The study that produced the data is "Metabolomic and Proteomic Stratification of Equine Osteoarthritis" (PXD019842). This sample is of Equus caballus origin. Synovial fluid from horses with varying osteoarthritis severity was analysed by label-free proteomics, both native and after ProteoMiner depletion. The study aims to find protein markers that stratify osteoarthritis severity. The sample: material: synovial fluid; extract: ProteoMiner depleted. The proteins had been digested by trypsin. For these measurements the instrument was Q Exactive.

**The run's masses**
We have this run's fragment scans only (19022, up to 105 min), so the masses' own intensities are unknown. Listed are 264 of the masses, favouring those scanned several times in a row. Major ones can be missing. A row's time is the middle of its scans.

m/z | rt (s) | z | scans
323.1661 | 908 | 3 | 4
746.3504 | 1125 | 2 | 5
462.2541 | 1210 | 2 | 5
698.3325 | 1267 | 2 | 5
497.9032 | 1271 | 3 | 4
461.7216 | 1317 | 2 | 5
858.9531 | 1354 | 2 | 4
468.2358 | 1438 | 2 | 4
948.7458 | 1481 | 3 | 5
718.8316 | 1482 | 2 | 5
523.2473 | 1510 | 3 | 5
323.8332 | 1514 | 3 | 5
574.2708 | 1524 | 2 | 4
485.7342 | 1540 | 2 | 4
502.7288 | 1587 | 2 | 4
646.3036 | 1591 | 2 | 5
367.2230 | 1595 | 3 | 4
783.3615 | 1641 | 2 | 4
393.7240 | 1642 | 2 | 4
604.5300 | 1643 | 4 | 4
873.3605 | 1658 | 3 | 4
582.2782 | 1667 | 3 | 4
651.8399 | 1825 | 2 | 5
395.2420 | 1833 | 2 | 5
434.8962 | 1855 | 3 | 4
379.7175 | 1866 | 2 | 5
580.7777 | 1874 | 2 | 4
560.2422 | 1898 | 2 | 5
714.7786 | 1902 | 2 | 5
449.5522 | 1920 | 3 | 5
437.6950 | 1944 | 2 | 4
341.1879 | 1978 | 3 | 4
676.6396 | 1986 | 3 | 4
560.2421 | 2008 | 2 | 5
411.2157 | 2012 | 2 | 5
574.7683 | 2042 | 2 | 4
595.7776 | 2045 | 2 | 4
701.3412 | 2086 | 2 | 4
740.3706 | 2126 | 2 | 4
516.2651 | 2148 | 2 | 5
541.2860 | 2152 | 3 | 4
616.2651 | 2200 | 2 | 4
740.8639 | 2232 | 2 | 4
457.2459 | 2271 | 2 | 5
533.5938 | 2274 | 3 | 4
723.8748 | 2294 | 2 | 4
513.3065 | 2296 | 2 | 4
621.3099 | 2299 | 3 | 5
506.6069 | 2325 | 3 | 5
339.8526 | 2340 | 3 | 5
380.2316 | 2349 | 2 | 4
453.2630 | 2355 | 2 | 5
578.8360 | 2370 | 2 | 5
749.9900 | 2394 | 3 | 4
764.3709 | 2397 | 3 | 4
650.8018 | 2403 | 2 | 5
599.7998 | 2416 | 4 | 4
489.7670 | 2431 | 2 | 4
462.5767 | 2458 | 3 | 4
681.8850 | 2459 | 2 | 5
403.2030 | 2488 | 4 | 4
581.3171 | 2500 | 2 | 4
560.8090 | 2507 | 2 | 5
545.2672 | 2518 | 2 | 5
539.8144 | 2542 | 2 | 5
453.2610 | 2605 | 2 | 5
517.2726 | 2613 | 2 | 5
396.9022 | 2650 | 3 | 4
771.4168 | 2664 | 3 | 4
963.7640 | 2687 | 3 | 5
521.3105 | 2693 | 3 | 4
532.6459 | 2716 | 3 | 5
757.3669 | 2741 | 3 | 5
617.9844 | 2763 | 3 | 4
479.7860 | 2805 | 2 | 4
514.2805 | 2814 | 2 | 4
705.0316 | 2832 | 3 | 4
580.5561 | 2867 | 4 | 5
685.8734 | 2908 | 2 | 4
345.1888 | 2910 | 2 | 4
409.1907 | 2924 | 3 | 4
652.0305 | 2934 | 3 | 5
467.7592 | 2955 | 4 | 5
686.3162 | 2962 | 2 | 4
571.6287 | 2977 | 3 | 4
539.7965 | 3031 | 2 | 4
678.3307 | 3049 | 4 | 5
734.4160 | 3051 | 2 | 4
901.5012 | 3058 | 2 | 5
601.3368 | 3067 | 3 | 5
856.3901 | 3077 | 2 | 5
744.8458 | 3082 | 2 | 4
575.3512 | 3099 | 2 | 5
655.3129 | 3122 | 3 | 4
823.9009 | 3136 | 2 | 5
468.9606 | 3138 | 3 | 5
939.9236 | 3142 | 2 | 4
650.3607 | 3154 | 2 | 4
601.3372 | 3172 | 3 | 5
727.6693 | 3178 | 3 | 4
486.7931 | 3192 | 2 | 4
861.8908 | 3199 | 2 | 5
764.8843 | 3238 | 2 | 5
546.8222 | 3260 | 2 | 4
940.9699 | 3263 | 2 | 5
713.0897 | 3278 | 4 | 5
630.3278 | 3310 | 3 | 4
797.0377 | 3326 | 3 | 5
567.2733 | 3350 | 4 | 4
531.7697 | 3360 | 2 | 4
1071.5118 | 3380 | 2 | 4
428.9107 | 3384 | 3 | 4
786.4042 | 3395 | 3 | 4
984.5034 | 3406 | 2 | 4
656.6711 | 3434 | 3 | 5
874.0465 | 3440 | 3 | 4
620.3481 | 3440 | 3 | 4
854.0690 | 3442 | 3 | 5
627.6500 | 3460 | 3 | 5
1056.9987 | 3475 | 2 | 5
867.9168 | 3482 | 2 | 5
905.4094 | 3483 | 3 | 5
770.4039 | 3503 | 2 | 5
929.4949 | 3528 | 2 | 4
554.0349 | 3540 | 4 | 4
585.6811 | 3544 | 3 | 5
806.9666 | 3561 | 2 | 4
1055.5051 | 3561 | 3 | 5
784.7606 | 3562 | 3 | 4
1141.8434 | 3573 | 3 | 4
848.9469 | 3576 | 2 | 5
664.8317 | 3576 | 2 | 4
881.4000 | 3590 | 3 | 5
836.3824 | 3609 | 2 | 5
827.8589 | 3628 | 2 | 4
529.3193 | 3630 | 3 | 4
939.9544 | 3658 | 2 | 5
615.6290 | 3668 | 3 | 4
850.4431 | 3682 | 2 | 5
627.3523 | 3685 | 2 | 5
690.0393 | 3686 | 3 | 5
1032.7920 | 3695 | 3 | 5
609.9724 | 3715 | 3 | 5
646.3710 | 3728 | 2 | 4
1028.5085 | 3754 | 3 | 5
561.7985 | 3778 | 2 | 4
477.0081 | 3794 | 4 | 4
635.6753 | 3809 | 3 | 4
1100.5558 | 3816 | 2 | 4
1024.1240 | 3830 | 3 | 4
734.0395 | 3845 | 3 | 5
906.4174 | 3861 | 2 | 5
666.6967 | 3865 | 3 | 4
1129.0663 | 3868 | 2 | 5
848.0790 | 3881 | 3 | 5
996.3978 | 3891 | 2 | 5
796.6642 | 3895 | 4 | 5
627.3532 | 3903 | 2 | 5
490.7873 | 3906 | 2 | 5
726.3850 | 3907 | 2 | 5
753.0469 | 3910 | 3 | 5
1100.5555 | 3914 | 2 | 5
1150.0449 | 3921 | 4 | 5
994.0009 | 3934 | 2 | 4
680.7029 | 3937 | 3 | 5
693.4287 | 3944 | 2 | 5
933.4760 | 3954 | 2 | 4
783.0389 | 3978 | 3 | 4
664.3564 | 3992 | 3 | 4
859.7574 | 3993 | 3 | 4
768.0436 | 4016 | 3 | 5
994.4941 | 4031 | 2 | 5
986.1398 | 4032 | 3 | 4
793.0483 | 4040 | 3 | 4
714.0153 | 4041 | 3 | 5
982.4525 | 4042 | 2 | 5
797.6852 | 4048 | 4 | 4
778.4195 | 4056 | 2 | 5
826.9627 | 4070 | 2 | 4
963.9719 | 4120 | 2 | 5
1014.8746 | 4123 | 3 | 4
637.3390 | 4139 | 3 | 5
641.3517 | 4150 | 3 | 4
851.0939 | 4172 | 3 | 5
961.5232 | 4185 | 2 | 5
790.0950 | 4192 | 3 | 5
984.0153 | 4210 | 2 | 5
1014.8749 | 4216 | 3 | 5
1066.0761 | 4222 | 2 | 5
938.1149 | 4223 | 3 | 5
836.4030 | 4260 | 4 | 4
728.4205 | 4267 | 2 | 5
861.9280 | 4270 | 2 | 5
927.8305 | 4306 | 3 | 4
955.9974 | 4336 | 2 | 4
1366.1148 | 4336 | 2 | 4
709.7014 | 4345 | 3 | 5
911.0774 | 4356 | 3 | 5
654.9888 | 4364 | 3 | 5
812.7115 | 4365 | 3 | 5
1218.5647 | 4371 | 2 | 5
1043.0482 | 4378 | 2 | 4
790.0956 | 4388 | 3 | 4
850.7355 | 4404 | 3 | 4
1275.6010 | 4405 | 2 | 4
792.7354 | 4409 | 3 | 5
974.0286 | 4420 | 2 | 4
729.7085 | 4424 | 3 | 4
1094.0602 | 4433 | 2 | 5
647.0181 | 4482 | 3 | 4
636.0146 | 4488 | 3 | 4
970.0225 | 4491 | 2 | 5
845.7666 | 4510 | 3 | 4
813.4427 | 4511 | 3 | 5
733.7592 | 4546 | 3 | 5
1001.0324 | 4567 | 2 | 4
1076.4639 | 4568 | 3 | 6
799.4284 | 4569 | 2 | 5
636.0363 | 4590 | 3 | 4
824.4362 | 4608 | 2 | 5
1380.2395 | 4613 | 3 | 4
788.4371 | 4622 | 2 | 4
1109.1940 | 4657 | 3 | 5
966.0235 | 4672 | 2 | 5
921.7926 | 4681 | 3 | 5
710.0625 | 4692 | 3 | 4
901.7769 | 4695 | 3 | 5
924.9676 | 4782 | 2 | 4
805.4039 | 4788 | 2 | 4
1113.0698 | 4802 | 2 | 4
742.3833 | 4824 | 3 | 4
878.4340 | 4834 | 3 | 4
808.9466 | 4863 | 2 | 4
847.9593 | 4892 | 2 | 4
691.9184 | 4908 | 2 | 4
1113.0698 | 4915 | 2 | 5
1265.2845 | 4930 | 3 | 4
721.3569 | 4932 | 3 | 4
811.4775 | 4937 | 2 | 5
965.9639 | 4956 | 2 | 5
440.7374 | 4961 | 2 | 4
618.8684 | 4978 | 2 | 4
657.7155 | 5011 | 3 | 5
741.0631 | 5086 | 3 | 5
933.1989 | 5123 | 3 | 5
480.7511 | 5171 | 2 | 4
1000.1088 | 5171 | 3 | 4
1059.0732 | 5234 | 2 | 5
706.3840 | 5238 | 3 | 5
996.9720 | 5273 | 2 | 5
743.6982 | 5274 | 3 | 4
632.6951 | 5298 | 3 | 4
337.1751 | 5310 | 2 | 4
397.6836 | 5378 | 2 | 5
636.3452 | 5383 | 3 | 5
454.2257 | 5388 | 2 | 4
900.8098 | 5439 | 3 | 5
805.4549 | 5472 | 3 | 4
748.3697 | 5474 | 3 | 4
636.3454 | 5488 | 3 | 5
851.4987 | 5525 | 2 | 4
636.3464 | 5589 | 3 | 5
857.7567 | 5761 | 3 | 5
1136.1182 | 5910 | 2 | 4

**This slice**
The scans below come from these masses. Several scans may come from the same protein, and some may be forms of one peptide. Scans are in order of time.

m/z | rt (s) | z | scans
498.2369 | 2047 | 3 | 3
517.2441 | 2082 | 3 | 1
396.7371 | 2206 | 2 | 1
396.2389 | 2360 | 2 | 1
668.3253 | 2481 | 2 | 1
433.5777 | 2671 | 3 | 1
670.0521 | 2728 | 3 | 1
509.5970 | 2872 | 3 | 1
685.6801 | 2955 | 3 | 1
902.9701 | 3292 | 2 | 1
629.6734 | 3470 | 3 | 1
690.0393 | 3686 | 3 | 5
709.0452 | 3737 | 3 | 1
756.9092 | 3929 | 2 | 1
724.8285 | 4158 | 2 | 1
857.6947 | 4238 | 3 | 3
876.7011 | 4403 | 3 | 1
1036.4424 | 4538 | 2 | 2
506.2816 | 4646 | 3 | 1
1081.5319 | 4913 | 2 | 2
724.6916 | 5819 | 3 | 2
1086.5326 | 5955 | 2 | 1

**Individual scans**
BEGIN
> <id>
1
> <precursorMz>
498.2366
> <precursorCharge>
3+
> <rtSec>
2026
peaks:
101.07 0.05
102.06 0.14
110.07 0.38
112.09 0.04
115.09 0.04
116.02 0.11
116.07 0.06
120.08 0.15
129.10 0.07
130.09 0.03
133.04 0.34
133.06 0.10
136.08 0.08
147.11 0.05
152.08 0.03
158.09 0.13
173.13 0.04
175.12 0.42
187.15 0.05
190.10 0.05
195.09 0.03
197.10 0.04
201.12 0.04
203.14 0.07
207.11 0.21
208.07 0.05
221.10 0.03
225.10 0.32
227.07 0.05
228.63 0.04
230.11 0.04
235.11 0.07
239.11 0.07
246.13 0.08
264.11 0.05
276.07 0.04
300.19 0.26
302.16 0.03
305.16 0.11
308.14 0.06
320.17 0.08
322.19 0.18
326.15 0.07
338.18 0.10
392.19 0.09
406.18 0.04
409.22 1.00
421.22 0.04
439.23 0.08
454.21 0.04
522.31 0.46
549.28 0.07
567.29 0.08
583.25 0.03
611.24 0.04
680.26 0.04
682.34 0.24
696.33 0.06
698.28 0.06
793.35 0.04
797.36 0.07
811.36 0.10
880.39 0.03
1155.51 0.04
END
Best hit: ISHTQEDC(+57.02)LSFR (almost certain, 99%)
From: Complement C3 (C3, A0A9L0RG95)
Annotated peaks:
* 175.12 = y1
* 322.19 = y2
* 409.22 = y3
* 522.31 = y4
* 682.34 = y5
* 797.36 = y6
* 1155.51 = y9
* 201.12 = b2
* 338.18 = b3
* 439.23 = b4
* 567.29 = b5
* 696.33 = b6
* 811.36 = b7
* 406.18 = b7^2
* 158.09 = y1-NH3
* 305.16 = y2-NH3
* 392.19 = y3-NH3
* 320.17 = b3-H2O
* 421.22 = b4-H2O
* 549.28 = b5-H2O
* 793.35 = b7-H2O
* 173.13 = a2
* 197.10 = SH-CO internal
* 207.11 = SF-CO internal
* 221.10 = HT-H2O internal
* 225.10 = SH internal
* 230.11 = TQ internal
* 235.11 = SF internal
* 239.11 = HT internal
* 276.07 = DC(+57.02) internal
* 308.14 = SHT-H2O internal
* 326.15 = SHT internal
* 454.21 = SHTQ internal
* 101.07 = Q immonium
* 102.06 = E immonium
* 110.07 = H immonium
* 112.09 = R-NH3 immonium
* 120.08 = F immonium
* 133.04 = C(cam) immonium

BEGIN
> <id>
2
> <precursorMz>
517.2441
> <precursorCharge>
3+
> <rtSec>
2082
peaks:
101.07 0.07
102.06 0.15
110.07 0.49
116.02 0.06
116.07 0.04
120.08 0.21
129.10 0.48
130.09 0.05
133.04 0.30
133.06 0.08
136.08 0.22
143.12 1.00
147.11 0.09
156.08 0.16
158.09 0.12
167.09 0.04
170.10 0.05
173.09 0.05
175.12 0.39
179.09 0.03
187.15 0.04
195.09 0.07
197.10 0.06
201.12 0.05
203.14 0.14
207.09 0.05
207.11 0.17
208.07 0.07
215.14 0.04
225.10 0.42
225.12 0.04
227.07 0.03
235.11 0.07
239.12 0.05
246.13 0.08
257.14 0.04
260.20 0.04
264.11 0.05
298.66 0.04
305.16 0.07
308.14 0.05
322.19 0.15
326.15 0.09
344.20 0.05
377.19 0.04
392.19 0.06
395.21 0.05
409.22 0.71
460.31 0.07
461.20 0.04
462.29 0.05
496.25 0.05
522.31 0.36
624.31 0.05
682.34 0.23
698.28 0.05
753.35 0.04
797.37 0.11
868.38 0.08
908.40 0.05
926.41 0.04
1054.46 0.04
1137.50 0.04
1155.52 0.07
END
Relative to scan 1, this peptide measures about 57.02 Da heavier. The peaks in common include that scan's b2, y1, y2, y3, y4, y5, y6 and y9. Shifted by that mass: that scan's b3 to 395.21, b4 to 496.25, b5 to 624.31, b6 to 753.35, b7 to 868.38.
Best hit: ISH(+57.02)TQEDC(+57.02)LSFR (about even, 55%); (+57.02)-ISHTQEDC(+57.02)LSFR (less likely, 35%)
From: Complement C3 (C3, A0A9L0RG95)
Annotated peaks, assuming the first:
* 175.12 = y1
* 322.19 = y2
* 409.22 = y3
* 522.31 = y4
* 682.34 = y5
* 797.37 = y6
* 926.41 = y7
* 1054.46 = y8
* 1155.52 = y9
* 201.12 = b2
* 395.21 = b3
* 496.25 = b4
* 624.31 = b5
* 753.35 = b6
* 868.38 = b7
* 158.09 = y1-NH3
* 305.16 = y2-NH3
* 392.19 = y3-NH3
* 908.40 = y7-H2O
* 1137.50 = y9-H2O
* 377.19 = b3-H2O
* 207.11 = SF-CO internal
* 235.11 = SF internal
* 101.07 = Q immonium
* 102.06 = E immonium
* 110.07 = H immonium
* 120.08 = F immonium
* 133.04 = C(cam) immonium

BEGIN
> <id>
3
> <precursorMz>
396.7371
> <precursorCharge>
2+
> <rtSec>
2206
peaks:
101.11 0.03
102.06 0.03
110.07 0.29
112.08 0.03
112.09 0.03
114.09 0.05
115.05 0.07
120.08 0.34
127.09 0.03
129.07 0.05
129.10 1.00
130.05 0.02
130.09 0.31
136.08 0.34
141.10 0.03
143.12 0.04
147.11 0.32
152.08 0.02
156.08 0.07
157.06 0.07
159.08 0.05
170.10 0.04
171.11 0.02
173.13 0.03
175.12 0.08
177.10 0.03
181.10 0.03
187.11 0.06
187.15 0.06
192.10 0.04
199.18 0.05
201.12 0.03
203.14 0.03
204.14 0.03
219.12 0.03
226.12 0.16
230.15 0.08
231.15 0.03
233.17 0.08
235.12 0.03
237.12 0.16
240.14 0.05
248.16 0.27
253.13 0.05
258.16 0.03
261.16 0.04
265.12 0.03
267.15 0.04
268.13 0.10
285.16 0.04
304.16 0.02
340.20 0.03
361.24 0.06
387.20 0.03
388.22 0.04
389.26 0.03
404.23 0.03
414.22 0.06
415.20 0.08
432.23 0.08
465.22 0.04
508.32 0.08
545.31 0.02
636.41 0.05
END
Best hit: LGNFLTK (almost certain, 99%)
From: Piezo type mechanosensitive ion channel component 2 (PIEZO2, F6YM19)
Annotated peaks:
* 147.11 = y1
* 248.16 = y2
* 361.24 = y3
* 508.32 = y4
* 171.11 = b2
* 285.16 = b3
* 432.23 = b4
* 545.31 = b5
* 129.10 = y1-H2O
* 130.09 = y1-NH3
* 230.15 = y2-H2O
* 267.15 = b3-H2O
* 268.13 = b3-NH3
* 414.22 = b4-H2O
* 415.20 = b4-NH3
* 143.12 = a2
* 404.23 = a4
* 388.22 = prec-NH3^2
* 101.11 = K immonium
* 120.08 = F immonium

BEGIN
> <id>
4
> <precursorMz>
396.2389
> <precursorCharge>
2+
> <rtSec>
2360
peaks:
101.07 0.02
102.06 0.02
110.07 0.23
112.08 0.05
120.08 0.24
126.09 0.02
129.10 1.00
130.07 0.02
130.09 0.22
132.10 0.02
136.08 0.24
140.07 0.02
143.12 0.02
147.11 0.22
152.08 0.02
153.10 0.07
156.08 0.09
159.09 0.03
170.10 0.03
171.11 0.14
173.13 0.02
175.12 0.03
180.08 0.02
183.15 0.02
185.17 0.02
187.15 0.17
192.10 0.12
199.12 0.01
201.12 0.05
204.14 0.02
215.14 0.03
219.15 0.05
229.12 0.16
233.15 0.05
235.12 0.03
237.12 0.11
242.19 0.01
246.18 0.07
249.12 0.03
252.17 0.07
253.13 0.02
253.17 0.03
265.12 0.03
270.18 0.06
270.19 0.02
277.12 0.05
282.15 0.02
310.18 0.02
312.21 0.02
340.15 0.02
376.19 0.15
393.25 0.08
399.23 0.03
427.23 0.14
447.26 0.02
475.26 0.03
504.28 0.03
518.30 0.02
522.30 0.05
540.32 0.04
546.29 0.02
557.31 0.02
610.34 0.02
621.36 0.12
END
Best hit: AVVEFVK (almost certain, 98%)
From: Titin (TTN, A0A5F5PKC5)
Annotated peaks:
* 147.11 = y1
* 246.18 = y2
* 393.25 = y3
* 522.30 = y4
* 621.36 = y5
* 171.11 = b2
* 270.18 = b3
* 399.23 = b4
* 546.29 = b5
* 129.10 = y1-H2O
* 130.09 = y1-NH3
* 504.28 = y4-H2O
* 153.10 = b2-H2O
* 252.17 = b3-H2O
* 143.12 = a2
* 242.19 = a3
* 518.30 = a5
* 376.19 = VEF internal
* 475.26 = VVEF internal
* 102.06 = E immonium
* 120.08 = F immonium

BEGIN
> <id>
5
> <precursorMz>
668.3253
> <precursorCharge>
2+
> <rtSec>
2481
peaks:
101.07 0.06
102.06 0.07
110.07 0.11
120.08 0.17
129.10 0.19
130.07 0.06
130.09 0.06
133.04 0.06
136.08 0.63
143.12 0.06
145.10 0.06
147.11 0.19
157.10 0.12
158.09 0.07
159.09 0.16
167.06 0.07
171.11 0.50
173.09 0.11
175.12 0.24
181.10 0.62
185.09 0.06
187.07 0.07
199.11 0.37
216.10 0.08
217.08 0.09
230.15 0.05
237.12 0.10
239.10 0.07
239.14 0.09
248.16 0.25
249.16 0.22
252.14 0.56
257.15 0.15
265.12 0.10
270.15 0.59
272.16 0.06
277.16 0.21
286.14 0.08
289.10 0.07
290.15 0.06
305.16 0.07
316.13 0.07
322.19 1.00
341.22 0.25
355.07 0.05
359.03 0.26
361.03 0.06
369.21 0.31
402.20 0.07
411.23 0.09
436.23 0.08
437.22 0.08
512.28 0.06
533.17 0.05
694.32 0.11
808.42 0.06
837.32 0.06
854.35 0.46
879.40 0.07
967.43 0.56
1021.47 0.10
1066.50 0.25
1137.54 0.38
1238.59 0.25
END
Best hit: PTAVIC(+57.02)QEDFR (almost certain, 99%)
From: Complement component 4 binding protein alpha (C4BPA, A0A3Q2HVB6)
Annotated peaks:
* 175.12 = y1
* 322.19 = y2
* 437.22 = y3
* 694.32 = y5
* 854.35 = y6
* 967.43 = y7
* 1066.50 = y8
* 1137.54 = y9
* 1238.59 = y10
* 199.11 = b2
* 270.15 = b3
* 369.21 = b4
* 158.09 = y1-NH3
* 305.16 = y2-NH3
* 837.32 = y6-NH3
* 181.10 = b2-H2O
* 252.14 = b3-H2O
* 171.11 = a2
* 341.22 = a4
* 145.10 = TA-CO internal
* 173.09 = TA internal
* 272.16 = TAV internal
* 289.10 = C(+57.02)Q internal
* 533.17 = C(+57.02)QED internal
* 101.07 = Q immonium
* 102.06 = E immonium
* 120.08 = F immonium
* 133.04 = C(cam) immonium

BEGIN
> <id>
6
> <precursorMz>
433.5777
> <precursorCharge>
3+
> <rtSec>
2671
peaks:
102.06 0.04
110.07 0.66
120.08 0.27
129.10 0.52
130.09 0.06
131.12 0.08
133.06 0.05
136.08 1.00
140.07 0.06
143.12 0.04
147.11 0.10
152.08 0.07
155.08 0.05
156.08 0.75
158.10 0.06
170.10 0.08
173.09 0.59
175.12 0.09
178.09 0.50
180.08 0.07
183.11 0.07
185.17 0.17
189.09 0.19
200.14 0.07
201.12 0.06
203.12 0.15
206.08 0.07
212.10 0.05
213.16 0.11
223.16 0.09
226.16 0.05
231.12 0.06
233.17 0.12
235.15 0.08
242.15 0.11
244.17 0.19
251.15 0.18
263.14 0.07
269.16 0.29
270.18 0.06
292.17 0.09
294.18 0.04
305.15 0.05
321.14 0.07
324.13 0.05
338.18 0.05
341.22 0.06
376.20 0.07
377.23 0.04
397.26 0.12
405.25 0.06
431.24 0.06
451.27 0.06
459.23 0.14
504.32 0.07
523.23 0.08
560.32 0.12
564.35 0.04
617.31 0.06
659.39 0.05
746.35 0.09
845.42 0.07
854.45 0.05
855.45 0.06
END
Best hit: IQVLVEADHFK (almost certain, 99%)
From: Galectin (LGALS3, A0A3Q2GXQ7)
Annotated peaks:
* 147.11 = y1
* 294.18 = y2
* 431.24 = y3
* 617.31 = y5
* 746.35 = y6
* 845.42 = y7
* 242.15 = b2
* 341.22 = b3
* 129.10 = y1-H2O
* 130.09 = y1-NH3
* 102.06 = E immonium
* 110.07 = H immonium
* 120.08 = F immonium

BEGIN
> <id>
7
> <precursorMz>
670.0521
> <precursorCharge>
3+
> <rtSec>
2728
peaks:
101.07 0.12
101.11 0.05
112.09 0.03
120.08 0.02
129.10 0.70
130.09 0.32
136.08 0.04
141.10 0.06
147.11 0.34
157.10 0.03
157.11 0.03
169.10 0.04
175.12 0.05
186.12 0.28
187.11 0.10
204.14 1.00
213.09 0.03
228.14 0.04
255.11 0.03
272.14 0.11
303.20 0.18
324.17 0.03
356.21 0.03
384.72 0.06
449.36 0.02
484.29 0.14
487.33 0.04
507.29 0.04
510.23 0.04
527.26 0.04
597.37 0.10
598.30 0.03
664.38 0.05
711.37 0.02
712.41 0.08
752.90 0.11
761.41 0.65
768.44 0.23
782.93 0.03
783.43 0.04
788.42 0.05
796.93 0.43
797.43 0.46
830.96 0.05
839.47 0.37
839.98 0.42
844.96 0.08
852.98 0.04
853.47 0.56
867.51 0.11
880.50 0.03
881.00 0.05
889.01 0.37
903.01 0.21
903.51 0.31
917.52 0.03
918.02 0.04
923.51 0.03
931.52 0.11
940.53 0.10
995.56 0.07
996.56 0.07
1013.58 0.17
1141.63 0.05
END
Best hit: RDVLLNGVQPSRADALVGK (almost certain, 99%)
From: Complement C3 (C3, A0A9L0RG95)
Annotated peaks:
* 147.11 = y1
* 204.14 = y2
* 303.20 = y3
* 487.33 = y5
* 1013.58 = y10
* 507.29 = y10^2
* 1141.63 = y11
* 272.14 = b2
* 484.29 = b4
* 597.37 = b5
* 356.21 = b6^2
* 768.44 = b7
* 384.72 = b7^2
* 867.51 = b8
* 995.56 = b9
* 761.41 = b14^2
* 796.93 = b15^2
* 853.47 = b16^2
* 903.01 = b17^2
* 931.52 = b18^2
* 129.10 = y1-H2O
* 130.09 = y1-NH3
* 186.12 = y2-H2O
* 187.11 = y2-NH3
* 917.52 = y18-H2O^2
* 255.11 = b2-NH3
* 752.90 = b14-NH3^2
* 788.42 = b15-NH3^2
* 844.96 = b16-NH3^2
* 664.38 = prec-NH3^3
* 157.10 = GV internal
* 228.14 = LN internal
* 527.26 = PSRAD internal
* 598.30 = PSRADA internal
* 101.07 = Q immonium
* 101.11 = K immonium
* 112.09 = R-NH3 immonium
* 797.43 = b15^2 13C
* 903.51 = b17^2 13C
* 918.02 = y18-H2O^2 13C
* 996.56 = b9 13C

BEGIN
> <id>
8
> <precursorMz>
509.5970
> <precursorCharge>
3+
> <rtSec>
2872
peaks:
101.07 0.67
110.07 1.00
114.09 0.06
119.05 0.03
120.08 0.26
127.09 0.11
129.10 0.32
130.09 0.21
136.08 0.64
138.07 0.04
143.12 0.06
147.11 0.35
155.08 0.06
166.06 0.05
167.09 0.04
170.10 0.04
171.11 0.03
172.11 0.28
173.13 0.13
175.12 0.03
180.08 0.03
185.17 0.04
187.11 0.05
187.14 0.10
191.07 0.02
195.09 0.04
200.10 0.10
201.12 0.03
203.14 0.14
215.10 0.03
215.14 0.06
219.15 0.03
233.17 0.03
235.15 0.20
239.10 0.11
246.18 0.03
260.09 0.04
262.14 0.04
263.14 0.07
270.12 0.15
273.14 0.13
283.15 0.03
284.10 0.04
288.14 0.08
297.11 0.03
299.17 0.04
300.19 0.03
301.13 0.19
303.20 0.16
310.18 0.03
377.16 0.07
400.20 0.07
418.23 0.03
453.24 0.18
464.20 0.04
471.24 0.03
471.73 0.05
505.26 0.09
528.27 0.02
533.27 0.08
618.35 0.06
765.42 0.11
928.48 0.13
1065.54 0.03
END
Best hit: (+57.02)-AAVYHYFISDGVK (more likely than not, 70%)
From: Complement C3 (C3, A0A9L0RG95), if the peptide is right
Annotated peaks:
* 147.11 = y1
* 246.18 = y2
* 303.20 = y3
* 418.23 = y4
* 505.26 = y5
* 618.35 = y6
* 765.42 = y7
* 928.48 = y8
* 1065.54 = y9
* 533.27 = y9^2
* 200.10 = b2
* 299.17 = b3
* 129.10 = y1-H2O
* 130.09 = y1-NH3
* 101.07 = a1
* 172.11 = a2
* 143.12 = AV-CO internal
* 171.11 = AV internal
* 173.13 = IS-CO internal
* 201.12 = IS internal
* 235.15 = VY-CO internal
* 260.09 = SDG internal
* 263.14 = VY internal
* 273.14 = YH-CO internal
* 301.13 = YH internal
* 400.20 = VYH internal
* 464.20 = YHY internal
* 471.24 = AVYH internal
* 110.07 = H immonium
* 120.08 = F immonium
* 136.08 = Y immonium

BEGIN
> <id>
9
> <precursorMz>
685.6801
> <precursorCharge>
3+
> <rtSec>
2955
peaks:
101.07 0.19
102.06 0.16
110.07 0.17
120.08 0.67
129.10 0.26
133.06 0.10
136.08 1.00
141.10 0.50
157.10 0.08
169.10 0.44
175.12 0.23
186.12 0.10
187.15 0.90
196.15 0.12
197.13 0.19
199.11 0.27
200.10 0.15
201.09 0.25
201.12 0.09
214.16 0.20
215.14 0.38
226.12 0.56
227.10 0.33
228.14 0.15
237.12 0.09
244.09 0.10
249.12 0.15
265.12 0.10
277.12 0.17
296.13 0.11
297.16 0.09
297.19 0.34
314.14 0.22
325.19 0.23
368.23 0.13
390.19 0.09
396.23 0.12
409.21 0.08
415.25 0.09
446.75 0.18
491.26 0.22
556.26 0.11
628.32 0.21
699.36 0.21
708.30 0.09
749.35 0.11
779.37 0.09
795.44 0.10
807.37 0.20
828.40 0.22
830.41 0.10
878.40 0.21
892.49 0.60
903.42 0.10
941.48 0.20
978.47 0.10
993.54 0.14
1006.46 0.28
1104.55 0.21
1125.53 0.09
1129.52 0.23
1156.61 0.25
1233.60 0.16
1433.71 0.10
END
Best hit: PAGVAPESLEYLEAHGTGTR (highly likely, 90%)
Annotated peaks:
* 175.12 = y1
* 491.26 = y5
* 628.32 = y6
* 699.36 = y7
* 828.40 = y8
* 941.48 = y9
* 1104.55 = y10
* 1233.60 = y11
* 1433.71 = y13
* 830.41 = y15^2
* 169.10 = b2
* 226.12 = b3
* 325.19 = b4
* 396.23 = b5
* 141.10 = a2
* 297.19 = a4
* 368.23 = a5
* 228.14 = AGV internal
* 296.13 = PES-H2O internal
* 314.14 = PES internal
* 556.26 = PESLE internal
* 102.06 = E immonium
* 110.07 = H immonium
* 136.08 = Y immonium

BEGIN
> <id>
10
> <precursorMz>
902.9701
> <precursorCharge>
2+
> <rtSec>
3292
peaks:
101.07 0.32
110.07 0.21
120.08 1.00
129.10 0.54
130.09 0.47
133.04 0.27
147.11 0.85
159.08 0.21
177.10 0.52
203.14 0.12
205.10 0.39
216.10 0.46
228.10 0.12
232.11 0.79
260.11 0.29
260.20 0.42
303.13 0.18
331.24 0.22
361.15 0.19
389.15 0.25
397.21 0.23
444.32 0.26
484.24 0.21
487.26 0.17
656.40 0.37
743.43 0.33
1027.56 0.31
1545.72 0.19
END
Best hit: GFSSASQIFHSPDLAIK (almost certain, 99%)
From: Serpin family G member 1 (SERPING1, F7CZW9)
Annotated peaks:
* 147.11 = y1
* 260.20 = y2
* 331.24 = y3
* 444.32 = y4
* 656.40 = y6
* 743.43 = y7
* 1027.56 = y9
* 205.10 = b2
* 129.10 = y1-H2O
* 130.09 = y1-NH3
* 361.15 = b4-H2O
* 177.10 = a2
* 159.08 = SA internal
* 216.10 = SQ internal
* 397.21 = PDLA internal
* 101.07 = Q immonium
* 110.07 = H immonium
* 120.08 = F immonium

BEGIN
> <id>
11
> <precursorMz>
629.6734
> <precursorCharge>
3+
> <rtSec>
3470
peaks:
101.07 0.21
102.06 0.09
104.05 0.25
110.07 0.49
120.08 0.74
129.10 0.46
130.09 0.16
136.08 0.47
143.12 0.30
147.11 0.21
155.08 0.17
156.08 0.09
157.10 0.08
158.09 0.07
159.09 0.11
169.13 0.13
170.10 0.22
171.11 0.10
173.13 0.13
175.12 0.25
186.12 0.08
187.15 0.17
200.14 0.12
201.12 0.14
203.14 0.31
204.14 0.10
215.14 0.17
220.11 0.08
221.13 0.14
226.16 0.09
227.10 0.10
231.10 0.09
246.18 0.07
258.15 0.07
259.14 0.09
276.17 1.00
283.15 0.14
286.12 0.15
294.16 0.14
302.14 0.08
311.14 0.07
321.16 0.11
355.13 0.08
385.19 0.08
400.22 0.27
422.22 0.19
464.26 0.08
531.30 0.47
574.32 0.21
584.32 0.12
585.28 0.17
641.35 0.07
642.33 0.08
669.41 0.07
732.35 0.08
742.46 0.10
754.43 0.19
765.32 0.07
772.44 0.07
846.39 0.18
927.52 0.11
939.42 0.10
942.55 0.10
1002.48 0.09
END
Best hit: (+57.02)-VHQYFNVGLIQPGMVK (more likely than not, 80%); VH(+57.02)QYFNVGLIQPGMVK (less likely, 10%)
From: Complement C3 (C3, A0A9L0RG95)
Annotated peaks, assuming the first:
* 147.11 = y1
* 246.18 = y2
* 531.30 = y5
* 772.44 = y7
* 942.55 = y9
* 157.10 = b1
* 294.16 = b2
* 422.22 = b3
* 585.28 = b4
* 732.35 = b5
* 846.39 = b6
* 1002.48 = b8
* 130.09 = y1-NH3
* 642.33 = y6-NH3
* 129.10 = a1
* 143.12 = GL-CO internal
* 155.08 = PG internal
* 171.11 = GL internal
* 283.15 = YF-CO internal
* 286.12 = PGM internal
* 311.14 = YF internal
* 385.19 = PGMV internal
* 101.07 = Q immonium
* 104.05 = M immonium
* 110.07 = H immonium
* 120.08 = F immonium
* 136.08 = Y immonium

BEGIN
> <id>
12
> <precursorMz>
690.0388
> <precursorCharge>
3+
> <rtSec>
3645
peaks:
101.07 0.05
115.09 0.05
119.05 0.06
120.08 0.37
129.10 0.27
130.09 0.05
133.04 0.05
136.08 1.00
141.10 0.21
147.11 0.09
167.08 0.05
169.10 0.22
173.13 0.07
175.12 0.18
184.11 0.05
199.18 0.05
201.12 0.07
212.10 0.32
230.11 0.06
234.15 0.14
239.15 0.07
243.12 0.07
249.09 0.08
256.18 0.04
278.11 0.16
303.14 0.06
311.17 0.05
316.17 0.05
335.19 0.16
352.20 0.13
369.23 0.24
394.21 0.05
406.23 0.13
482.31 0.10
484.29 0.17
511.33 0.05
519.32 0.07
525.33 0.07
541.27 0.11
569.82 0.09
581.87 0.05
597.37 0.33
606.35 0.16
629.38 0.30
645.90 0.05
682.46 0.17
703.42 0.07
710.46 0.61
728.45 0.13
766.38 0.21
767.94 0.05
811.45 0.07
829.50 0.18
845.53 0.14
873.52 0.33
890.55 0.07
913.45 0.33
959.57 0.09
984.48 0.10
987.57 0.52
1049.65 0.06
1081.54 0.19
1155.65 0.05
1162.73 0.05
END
Best hit: VRVELLYNPAFC(+57.02)SLATSK (almost certain, 99%)
From: Complement C3 (C3, A0A9L0RG95)
Annotated peaks:
* 147.11 = y1
* 234.15 = y2
* 335.19 = y3
* 406.23 = y4
* 519.32 = y5
* 606.35 = y6
* 766.38 = y7
* 913.45 = y8
* 984.48 = y9
* 1081.54 = y10
* 541.27 = y10^2
* 256.18 = b2
* 484.29 = b4
* 597.37 = b5
* 710.46 = b6
* 873.52 = b7
* 987.57 = b8
* 1155.65 = b10
* 129.10 = y1-H2O
* 130.09 = y1-NH3
* 239.15 = b2-NH3
* 569.82 = b10-NH3^2
* 682.46 = a6
* 845.53 = a7
* 959.57 = a8
* 141.10 = PA-CO internal
* 169.10 = PA internal
* 173.13 = SL-CO internal
* 184.11 = NP-CO internal
* 201.12 = SL internal
* 212.10 = NP internal
* 278.11 = YN internal
* 316.17 = PAF internal
* 120.08 = F immonium
* 133.04 = C(cam) immonium
* 136.08 = Y immonium
Likely also present: KVEVRPQVLIQDESPNVTVFIPPR [z=4] - y1 175.12, y3 369.23, y4 482.31, y5 629.38, y6 728.45, y7 829.50, b9 1049.65, b10 1162.73

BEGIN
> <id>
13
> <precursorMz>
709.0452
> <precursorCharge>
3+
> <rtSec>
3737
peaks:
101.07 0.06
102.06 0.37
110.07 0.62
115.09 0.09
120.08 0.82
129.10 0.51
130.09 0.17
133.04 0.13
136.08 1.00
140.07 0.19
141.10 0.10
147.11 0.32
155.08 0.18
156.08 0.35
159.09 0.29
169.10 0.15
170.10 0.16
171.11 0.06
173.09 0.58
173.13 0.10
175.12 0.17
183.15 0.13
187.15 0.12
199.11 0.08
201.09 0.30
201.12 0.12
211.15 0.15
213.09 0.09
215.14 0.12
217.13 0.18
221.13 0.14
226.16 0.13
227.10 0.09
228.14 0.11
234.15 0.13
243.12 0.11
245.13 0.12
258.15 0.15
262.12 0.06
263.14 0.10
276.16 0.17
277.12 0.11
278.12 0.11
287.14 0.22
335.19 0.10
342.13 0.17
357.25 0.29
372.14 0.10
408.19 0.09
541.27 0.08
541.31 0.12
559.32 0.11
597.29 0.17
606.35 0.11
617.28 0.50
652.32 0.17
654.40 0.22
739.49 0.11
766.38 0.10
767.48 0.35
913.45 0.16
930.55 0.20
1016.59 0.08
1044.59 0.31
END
Best hit: (+57.02)-VRVELLYNPAFC(+57.02)SLATSK (about even, 45%); VRVE(+57.02)LLYNPAFC(+57.02)SLATSK (less likely, 15%)
From: Complement C3 (C3, A0A9L0RG95), if the peptide is right
Annotated peaks, assuming the first:
* 147.11 = y1
* 234.15 = y2
* 335.19 = y3
* 606.35 = y6
* 766.38 = y7
* 913.45 = y8
* 541.27 = y10^2
* 541.31 = b4
* 654.40 = b5
* 767.48 = b6
* 930.55 = b7
* 1044.59 = b8
* 130.09 = y1-NH3
* 129.10 = a1
* 739.49 = a6
* 1016.59 = a8
* 102.06 = E immonium
* 120.08 = F immonium
* 133.04 = C(cam) immonium
* 136.08 = Y immonium

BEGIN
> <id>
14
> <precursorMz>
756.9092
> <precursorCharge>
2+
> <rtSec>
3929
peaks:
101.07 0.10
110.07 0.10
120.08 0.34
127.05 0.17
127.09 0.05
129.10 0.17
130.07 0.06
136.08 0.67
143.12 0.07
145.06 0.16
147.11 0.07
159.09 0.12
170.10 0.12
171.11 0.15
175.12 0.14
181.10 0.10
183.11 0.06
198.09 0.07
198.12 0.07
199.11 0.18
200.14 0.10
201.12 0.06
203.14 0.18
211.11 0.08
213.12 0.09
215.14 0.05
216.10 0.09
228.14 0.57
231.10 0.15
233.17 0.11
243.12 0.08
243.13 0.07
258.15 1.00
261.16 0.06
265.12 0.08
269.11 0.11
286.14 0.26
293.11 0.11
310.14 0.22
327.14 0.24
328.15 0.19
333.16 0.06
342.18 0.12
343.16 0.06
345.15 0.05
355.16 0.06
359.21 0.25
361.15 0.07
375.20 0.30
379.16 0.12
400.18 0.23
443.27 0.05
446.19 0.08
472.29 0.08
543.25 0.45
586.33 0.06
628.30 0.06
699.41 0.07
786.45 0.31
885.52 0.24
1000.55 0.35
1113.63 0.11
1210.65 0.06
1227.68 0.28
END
Best hit: (+57.02)-DLNLDVSINLPSR (about even, 60%); D(+57.02)LNLDVSINLPSR (less likely, 10%)
From: Complement C3 (C3, A0A9L0RG95), if the peptide is right
Annotated peaks, assuming the first:
* 175.12 = y1
* 359.21 = y3
* 472.29 = y4
* 586.33 = y5
* 699.41 = y6
* 786.45 = y7
* 885.52 = y8
* 443.27 = y8^2
* 1000.55 = y9
* 1113.63 = y10
* 1227.68 = y11
* 286.14 = b2
* 400.18 = b3
* 628.30 = b5
* 342.18 = y3-NH3
* 1210.65 = y11-NH3
* 145.06 = a1
* 258.15 = a2
* 343.16 = NLD internal

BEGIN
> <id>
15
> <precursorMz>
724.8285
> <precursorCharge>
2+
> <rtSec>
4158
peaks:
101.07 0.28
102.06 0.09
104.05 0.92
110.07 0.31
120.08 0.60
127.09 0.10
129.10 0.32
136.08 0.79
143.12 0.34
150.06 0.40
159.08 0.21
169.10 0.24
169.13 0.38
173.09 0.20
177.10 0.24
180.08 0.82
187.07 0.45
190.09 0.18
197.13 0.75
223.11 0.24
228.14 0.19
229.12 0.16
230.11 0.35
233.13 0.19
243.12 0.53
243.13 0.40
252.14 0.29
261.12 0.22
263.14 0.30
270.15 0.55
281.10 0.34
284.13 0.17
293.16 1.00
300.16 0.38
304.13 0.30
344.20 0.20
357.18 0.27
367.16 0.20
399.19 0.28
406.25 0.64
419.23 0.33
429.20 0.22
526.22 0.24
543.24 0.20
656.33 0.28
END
Best hit: DALENIDPATQMM (almost certain, 99%)
From: Serpin family D member 1 (SERPIND1, F7BM31)
Annotated peaks:
* 150.06 = y1
* 281.10 = y2
* 187.07 = b2
* 300.16 = b3
* 429.20 = b4
* 543.24 = b5
* 656.33 = b6
* 526.22 = b5-NH3
* 159.08 = a2
* 252.14 = PAT-H2O internal
* 270.15 = PAT internal
* 284.13 = DPA internal
* 357.18 = LEN internal
* 101.07 = Q immonium
* 102.06 = E immonium
* 104.05 = M immonium

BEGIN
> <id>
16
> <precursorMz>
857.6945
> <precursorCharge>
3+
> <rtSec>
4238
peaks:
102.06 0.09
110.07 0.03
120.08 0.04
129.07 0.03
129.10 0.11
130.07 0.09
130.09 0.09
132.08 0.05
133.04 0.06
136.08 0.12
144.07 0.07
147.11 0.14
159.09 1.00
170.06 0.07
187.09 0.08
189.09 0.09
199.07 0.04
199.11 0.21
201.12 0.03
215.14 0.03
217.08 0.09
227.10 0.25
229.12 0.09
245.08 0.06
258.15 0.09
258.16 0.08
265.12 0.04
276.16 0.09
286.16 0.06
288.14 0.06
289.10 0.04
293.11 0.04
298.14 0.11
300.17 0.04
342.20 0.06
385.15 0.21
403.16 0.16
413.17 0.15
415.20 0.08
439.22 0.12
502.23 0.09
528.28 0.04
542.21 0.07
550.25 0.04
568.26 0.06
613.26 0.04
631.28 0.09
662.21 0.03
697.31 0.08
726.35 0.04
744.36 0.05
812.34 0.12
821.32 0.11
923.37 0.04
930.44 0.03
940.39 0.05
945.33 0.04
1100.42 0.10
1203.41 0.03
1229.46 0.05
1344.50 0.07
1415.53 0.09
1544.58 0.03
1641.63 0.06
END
Best hit: DTWVELWPEADEC(+57.02)QDEEYEK (almost certain, 99%)
From: Complement C3 (C3, A0A9L0RG95)
Annotated peaks:
* 147.11 = y1
* 276.16 = y2
* 439.22 = y3
* 568.26 = y4
* 697.31 = y5
* 812.34 = y6
* 940.39 = y7
* 1100.42 = y8
* 1229.46 = y9
* 1344.50 = y10
* 1415.53 = y11
* 1544.58 = y12
* 1641.63 = y13
* 821.32 = y13^2
* 217.08 = b2
* 403.16 = b3
* 502.23 = b4
* 631.28 = b5
* 744.36 = b6
* 930.44 = b7
* 129.10 = y1-H2O
* 130.09 = y1-NH3
* 258.15 = y2-H2O
* 550.25 = y4-H2O
* 923.37 = y7-NH3
* 199.07 = b2-H2O
* 385.15 = b3-H2O
* 613.26 = b5-H2O
* 726.35 = b6-H2O
* 189.09 = a2
* 199.11 = PE-CO internal
* 201.12 = VE-CO internal
* 227.10 = PE internal
* 229.12 = VE internal
* 245.08 = DE internal
* 258.16 = WV-CO internal
* 265.12 = EY-CO internal
* 286.16 = WV internal
* 288.14 = TW internal
* 289.10 = C(+57.02)Q internal
* 293.11 = EY internal
* 298.14 = PEA internal
* 300.17 = LW internal
* 342.20 = VEL internal
* 413.17 = PEAD internal
* 415.20 = WVE internal
* 528.28 = WVEL internal
* 542.21 = PEADE internal
* 102.06 = E immonium
* 133.04 = C(cam) immonium
* 136.08 = Y immonium
* 159.09 = W immonium

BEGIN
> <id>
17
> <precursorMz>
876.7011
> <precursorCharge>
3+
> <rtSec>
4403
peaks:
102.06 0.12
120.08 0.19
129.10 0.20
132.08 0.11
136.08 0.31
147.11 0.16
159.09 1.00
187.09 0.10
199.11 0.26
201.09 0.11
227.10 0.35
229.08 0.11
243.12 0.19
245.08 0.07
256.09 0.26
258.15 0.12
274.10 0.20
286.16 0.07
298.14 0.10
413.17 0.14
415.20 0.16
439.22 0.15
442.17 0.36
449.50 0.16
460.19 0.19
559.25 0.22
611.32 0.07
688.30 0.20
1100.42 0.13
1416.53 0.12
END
Best hit: (+57.02)-DTWVELWPEADEC(+57.02)QDEEYEK (about even, 40%)
From: Complement C3 (C3, A0A9L0RG95), if the peptide is right
Annotated peaks:
* 147.11 = y1
* 439.22 = y3
* 1100.42 = y8
* 274.10 = b2
* 460.19 = b3
* 559.25 = b4
* 688.30 = b5
* 129.10 = y1-H2O
* 258.15 = y2-H2O
* 256.09 = b2-H2O
* 442.17 = b3-H2O
* 199.11 = PE-CO internal
* 201.09 = EA internal
* 227.10 = PE internal
* 245.08 = DE internal
* 286.16 = WV internal
* 298.14 = PEA internal
* 413.17 = PEAD internal
* 415.20 = WVE internal
* 102.06 = E immonium
* 136.08 = Y immonium
* 159.09 = W immonium

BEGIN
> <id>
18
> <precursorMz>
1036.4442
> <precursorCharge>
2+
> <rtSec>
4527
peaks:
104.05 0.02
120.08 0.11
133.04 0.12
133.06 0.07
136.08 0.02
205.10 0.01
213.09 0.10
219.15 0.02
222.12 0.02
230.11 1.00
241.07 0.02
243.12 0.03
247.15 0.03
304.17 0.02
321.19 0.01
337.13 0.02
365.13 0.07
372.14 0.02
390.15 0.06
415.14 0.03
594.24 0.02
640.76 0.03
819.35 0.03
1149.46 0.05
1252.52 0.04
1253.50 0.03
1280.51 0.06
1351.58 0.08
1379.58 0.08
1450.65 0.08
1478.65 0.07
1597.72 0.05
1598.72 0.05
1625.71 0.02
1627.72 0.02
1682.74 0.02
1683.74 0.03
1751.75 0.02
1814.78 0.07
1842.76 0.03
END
Best hit: C(+39.99)RDLGSFSENMVVFGC(+57.02)PN (more likely than not, 70%)
From: Complement C3 (C3, A0A9L0RG95), if the peptide is right
Annotated peaks:
* 133.06 = y1
* 230.11 = y2
* 390.15 = y3
* 594.24 = y5
* 415.14 = b3
* 819.35 = b7
* 1149.46 = b10
* 1280.51 = b11
* 640.76 = b11^2
* 1379.58 = b12
* 1478.65 = b13
* 1625.71 = b14
* 1682.74 = b15
* 1842.76 = b16
* 213.09 = y2-NH3
* 372.14 = y3-H2O
* 1252.52 = a11
* 1351.58 = a12
* 1450.65 = a13
* 1597.72 = a14
* 1814.78 = a16
* 205.10 = FG internal
* 219.15 = VF-CO internal
* 247.15 = VF internal
* 304.17 = VFG internal
* 365.13 = FGC(+57.02) internal
* 104.05 = M immonium
* 120.08 = F immonium
* 133.04 = C(cam) immonium
* 1598.72 = a14 13C
* 1683.74 = b15 13C

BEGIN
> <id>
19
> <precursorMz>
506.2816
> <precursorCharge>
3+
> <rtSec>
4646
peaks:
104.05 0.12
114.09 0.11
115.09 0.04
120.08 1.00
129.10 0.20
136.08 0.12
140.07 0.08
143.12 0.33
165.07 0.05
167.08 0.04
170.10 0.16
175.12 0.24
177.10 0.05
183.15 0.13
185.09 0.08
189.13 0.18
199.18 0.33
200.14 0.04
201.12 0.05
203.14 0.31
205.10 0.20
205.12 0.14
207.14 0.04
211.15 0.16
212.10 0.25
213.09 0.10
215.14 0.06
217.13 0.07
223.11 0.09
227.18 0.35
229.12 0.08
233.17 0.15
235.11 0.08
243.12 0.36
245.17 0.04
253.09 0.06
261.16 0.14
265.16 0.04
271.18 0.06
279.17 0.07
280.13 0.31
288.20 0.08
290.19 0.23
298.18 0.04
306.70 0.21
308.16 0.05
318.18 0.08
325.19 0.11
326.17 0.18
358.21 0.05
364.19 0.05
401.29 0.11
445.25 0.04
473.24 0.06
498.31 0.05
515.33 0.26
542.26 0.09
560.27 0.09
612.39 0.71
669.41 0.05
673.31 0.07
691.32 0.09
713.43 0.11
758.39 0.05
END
Best hit: DPLFSMITPNILR (almost certain, 99%)
From: Complement C3 (C3, A0A9L0RG95)
Annotated peaks:
* 175.12 = y1
* 288.20 = y2
* 401.29 = y3
* 515.33 = y4
* 612.39 = y5
* 306.70 = y5^2
* 713.43 = y6
* 213.09 = b2
* 326.17 = b3
* 473.24 = b4
* 560.27 = b5
* 691.32 = b6
* 271.18 = y2-NH3
* 498.31 = y4-NH3
* 308.16 = b3-H2O
* 542.26 = b5-H2O
* 673.31 = b6-H2O
* 185.09 = a2
* 445.25 = a4
* 183.15 = PL-CO internal
* 199.18 = IL-CO internal
* 211.15 = PL internal
* 212.10 = PN internal
* 215.14 = IT internal
* 227.18 = IL internal
* 233.17 = LF-CO internal
* 235.11 = FS internal
* 261.16 = LF internal
* 325.19 = PNI internal
* 358.21 = PLF internal
* 104.05 = M immonium
* 120.08 = F immonium

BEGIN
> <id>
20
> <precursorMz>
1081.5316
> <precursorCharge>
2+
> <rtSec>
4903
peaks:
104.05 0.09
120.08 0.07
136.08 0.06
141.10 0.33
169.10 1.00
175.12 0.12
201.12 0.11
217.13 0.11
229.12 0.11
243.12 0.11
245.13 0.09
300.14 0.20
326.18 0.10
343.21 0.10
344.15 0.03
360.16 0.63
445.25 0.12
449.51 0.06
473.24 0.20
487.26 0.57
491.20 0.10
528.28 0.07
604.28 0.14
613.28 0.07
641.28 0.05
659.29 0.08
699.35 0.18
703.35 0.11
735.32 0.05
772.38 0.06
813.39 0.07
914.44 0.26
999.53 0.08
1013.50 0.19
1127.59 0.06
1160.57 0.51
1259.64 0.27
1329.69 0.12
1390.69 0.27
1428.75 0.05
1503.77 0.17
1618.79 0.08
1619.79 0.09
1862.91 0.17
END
Best hit: PAMPFDLMVFVTNPDGSPAR (almost certain, 99%)
From: Complement C3 (C3, A0A9L0RG95)
Annotated peaks:
* 175.12 = y1
* 343.21 = y3
* 487.26 = y5
* 699.35 = y7
* 813.39 = y8
* 914.44 = y9
* 1013.50 = y10
* 1160.57 = y11
* 1259.64 = y12
* 1390.69 = y13
* 1503.77 = y14
* 1618.79 = y15
* 1862.91 = y17
* 169.10 = b2
* 300.14 = b3
* 659.29 = b6
* 772.38 = b7
* 326.18 = y3-NH3
* 641.28 = b6-H2O
* 141.10 = a2
* 201.12 = VT internal
* 217.13 = PF-CO internal
* 229.12 = DL internal
* 245.13 = PF internal
* 360.16 = PFD internal
* 473.24 = PFDL internal
* 491.20 = MPFD internal
* 604.28 = PFDLM internal
* 703.35 = PFDLMV internal
* 104.05 = M immonium
* 120.08 = F immonium
* 1619.79 = y15 13C

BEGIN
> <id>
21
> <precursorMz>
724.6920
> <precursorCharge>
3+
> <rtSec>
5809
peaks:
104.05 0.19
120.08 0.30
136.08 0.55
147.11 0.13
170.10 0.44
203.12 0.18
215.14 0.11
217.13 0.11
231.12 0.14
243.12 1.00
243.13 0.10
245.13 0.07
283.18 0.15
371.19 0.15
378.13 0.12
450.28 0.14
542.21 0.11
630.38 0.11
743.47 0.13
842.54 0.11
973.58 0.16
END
Best hit: ELSDDFDDYVMVIEQIIK (highly likely, 90%)
From: a variant or close relative of Complement C3 (C3, A0A9L0RG95)
Annotated peaks:
* 147.11 = y1
* 630.38 = y5
* 743.47 = y6
* 842.54 = y7
* 973.58 = y8
* 243.13 = b2
* 542.21 = b5-H2O
* 215.14 = a2
* 203.12 = VM-CO internal
* 231.12 = VM internal
* 371.19 = IEQ internal
* 378.13 = DDF internal
* 104.05 = M immonium
* 120.08 = F immonium
* 136.08 = Y immonium

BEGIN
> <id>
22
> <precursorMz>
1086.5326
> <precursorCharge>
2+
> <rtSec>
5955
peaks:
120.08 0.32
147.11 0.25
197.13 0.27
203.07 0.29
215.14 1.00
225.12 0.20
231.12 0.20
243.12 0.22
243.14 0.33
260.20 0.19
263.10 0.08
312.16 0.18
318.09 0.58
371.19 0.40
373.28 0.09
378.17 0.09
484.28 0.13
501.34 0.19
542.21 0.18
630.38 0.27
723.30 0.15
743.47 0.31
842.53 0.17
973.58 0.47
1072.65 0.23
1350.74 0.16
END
The same neutral mass as scan 21, in a different charge state, but 2 min later. Shared peaks include that scan's b2, y1, y5, y6, y7 and y8.
Best hit: ELSDDFDDYVMVIEQIIK (almost certain, 99%)
From: a variant or close relative of Complement C3 (C3, A0A9L0RG95)
Annotated peaks:
* 147.11 = y1
* 260.20 = y2
* 373.28 = y3
* 501.34 = y4
* 630.38 = y5
* 743.47 = y6
* 842.53 = y7
* 973.58 = y8
* 1072.65 = y9
* 1350.74 = y11
* 243.14 = b2
* 225.12 = b2-H2O
* 312.16 = b3-H2O
* 542.21 = b5-H2O
* 215.14 = a2
* 203.07 = SD internal
* 231.12 = VM internal
* 263.10 = DF internal
* 318.09 = SDD internal
* 371.19 = IEQ internal
* 378.17 = DYV internal
* 484.28 = IEQI internal
* 120.08 = F immonium

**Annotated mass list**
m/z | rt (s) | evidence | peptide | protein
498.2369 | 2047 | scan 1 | ISHTQEDC(+57.02)LSFR | Complement C3 (A0A9L0RG95)
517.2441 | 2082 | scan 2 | ISH(+57.02)TQEDC(+57.02)LSFR (site uncertain) | Complement C3 (A0A9L0RG95)
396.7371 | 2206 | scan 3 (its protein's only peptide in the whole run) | LGNFLTK | PIEZO2 (rests on one peptide)
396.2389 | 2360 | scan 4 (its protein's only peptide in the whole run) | AVVEFVK | TTN (rests on one peptide)
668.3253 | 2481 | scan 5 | PTAVIC(+57.02)QEDFR | C4BPA
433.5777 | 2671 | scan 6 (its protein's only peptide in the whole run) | IQVLVEADHFK | LGALS3 (rests on one peptide)
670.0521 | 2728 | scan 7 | RDVLLNGVQPSRADALVGK | Complement C3 (A0A9L0RG95)
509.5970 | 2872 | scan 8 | (+57.02)-AAVYHYFISDGVK (uncertain) | Complement C3 (A0A9L0RG95), if the peptide is right
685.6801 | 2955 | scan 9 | PAGVAPESLEYLEAHGTGTR | -
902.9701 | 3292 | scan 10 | GFSSASQIFHSPDLAIK | SERPING1
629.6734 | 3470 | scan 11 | (+57.02)-VHQYFNVGLIQPGMVK (site uncertain) | Complement C3 (A0A9L0RG95)
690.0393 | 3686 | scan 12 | VRVELLYNPAFC(+57.02)SLATSK | Complement C3 (A0A9L0RG95)
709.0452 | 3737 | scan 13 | (+57.02)-VRVELLYNPAFC(+57.02)SLATSK (only a guess) | Complement C3 (A0A9L0RG95), if the peptide is right
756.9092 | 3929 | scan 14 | (+57.02)-DLNLDVSINLPSR (uncertain) | Complement C3 (A0A9L0RG95), if the peptide is right
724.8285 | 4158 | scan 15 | DALENIDPATQMM | SERPIND1
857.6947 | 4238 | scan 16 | DTWVELWPEADEC(+57.02)QDEEYEK | Complement C3 (A0A9L0RG95)
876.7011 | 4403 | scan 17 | (+57.02)-DTWVELWPEADEC(+57.02)QDEEYEK (only a guess) | Complement C3 (A0A9L0RG95), if the peptide is right
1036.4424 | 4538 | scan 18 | C(+39.99)RDLGSFSENMVVFGC(+57.02)PN (uncertain) | Complement C3 (A0A9L0RG95), if the peptide is right
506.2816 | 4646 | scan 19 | DPLFSMITPNILR | Complement C3 (A0A9L0RG95)
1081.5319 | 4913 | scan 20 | PAMPFDLMVFVTNPDGSPAR | Complement C3 (A0A9L0RG95)
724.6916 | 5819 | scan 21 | ELSDDFDDYVMVIEQIIK | a variant or close relative of Complement C3 (A0A9L0RG95)
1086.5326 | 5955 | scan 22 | ELSDDFDDYVMVIEQIIK | a variant or close relative of Complement C3 (A0A9L0RG95)

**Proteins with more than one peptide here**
- Scans 1, 2, 7, 11, 12, 16, 19, 20, 21 and 22: 8 peptides of Complement C3 (C3, A0A9L0RG95) or of its close relatives. Scans 8, 13, 14, 17 and 18 may belong here too.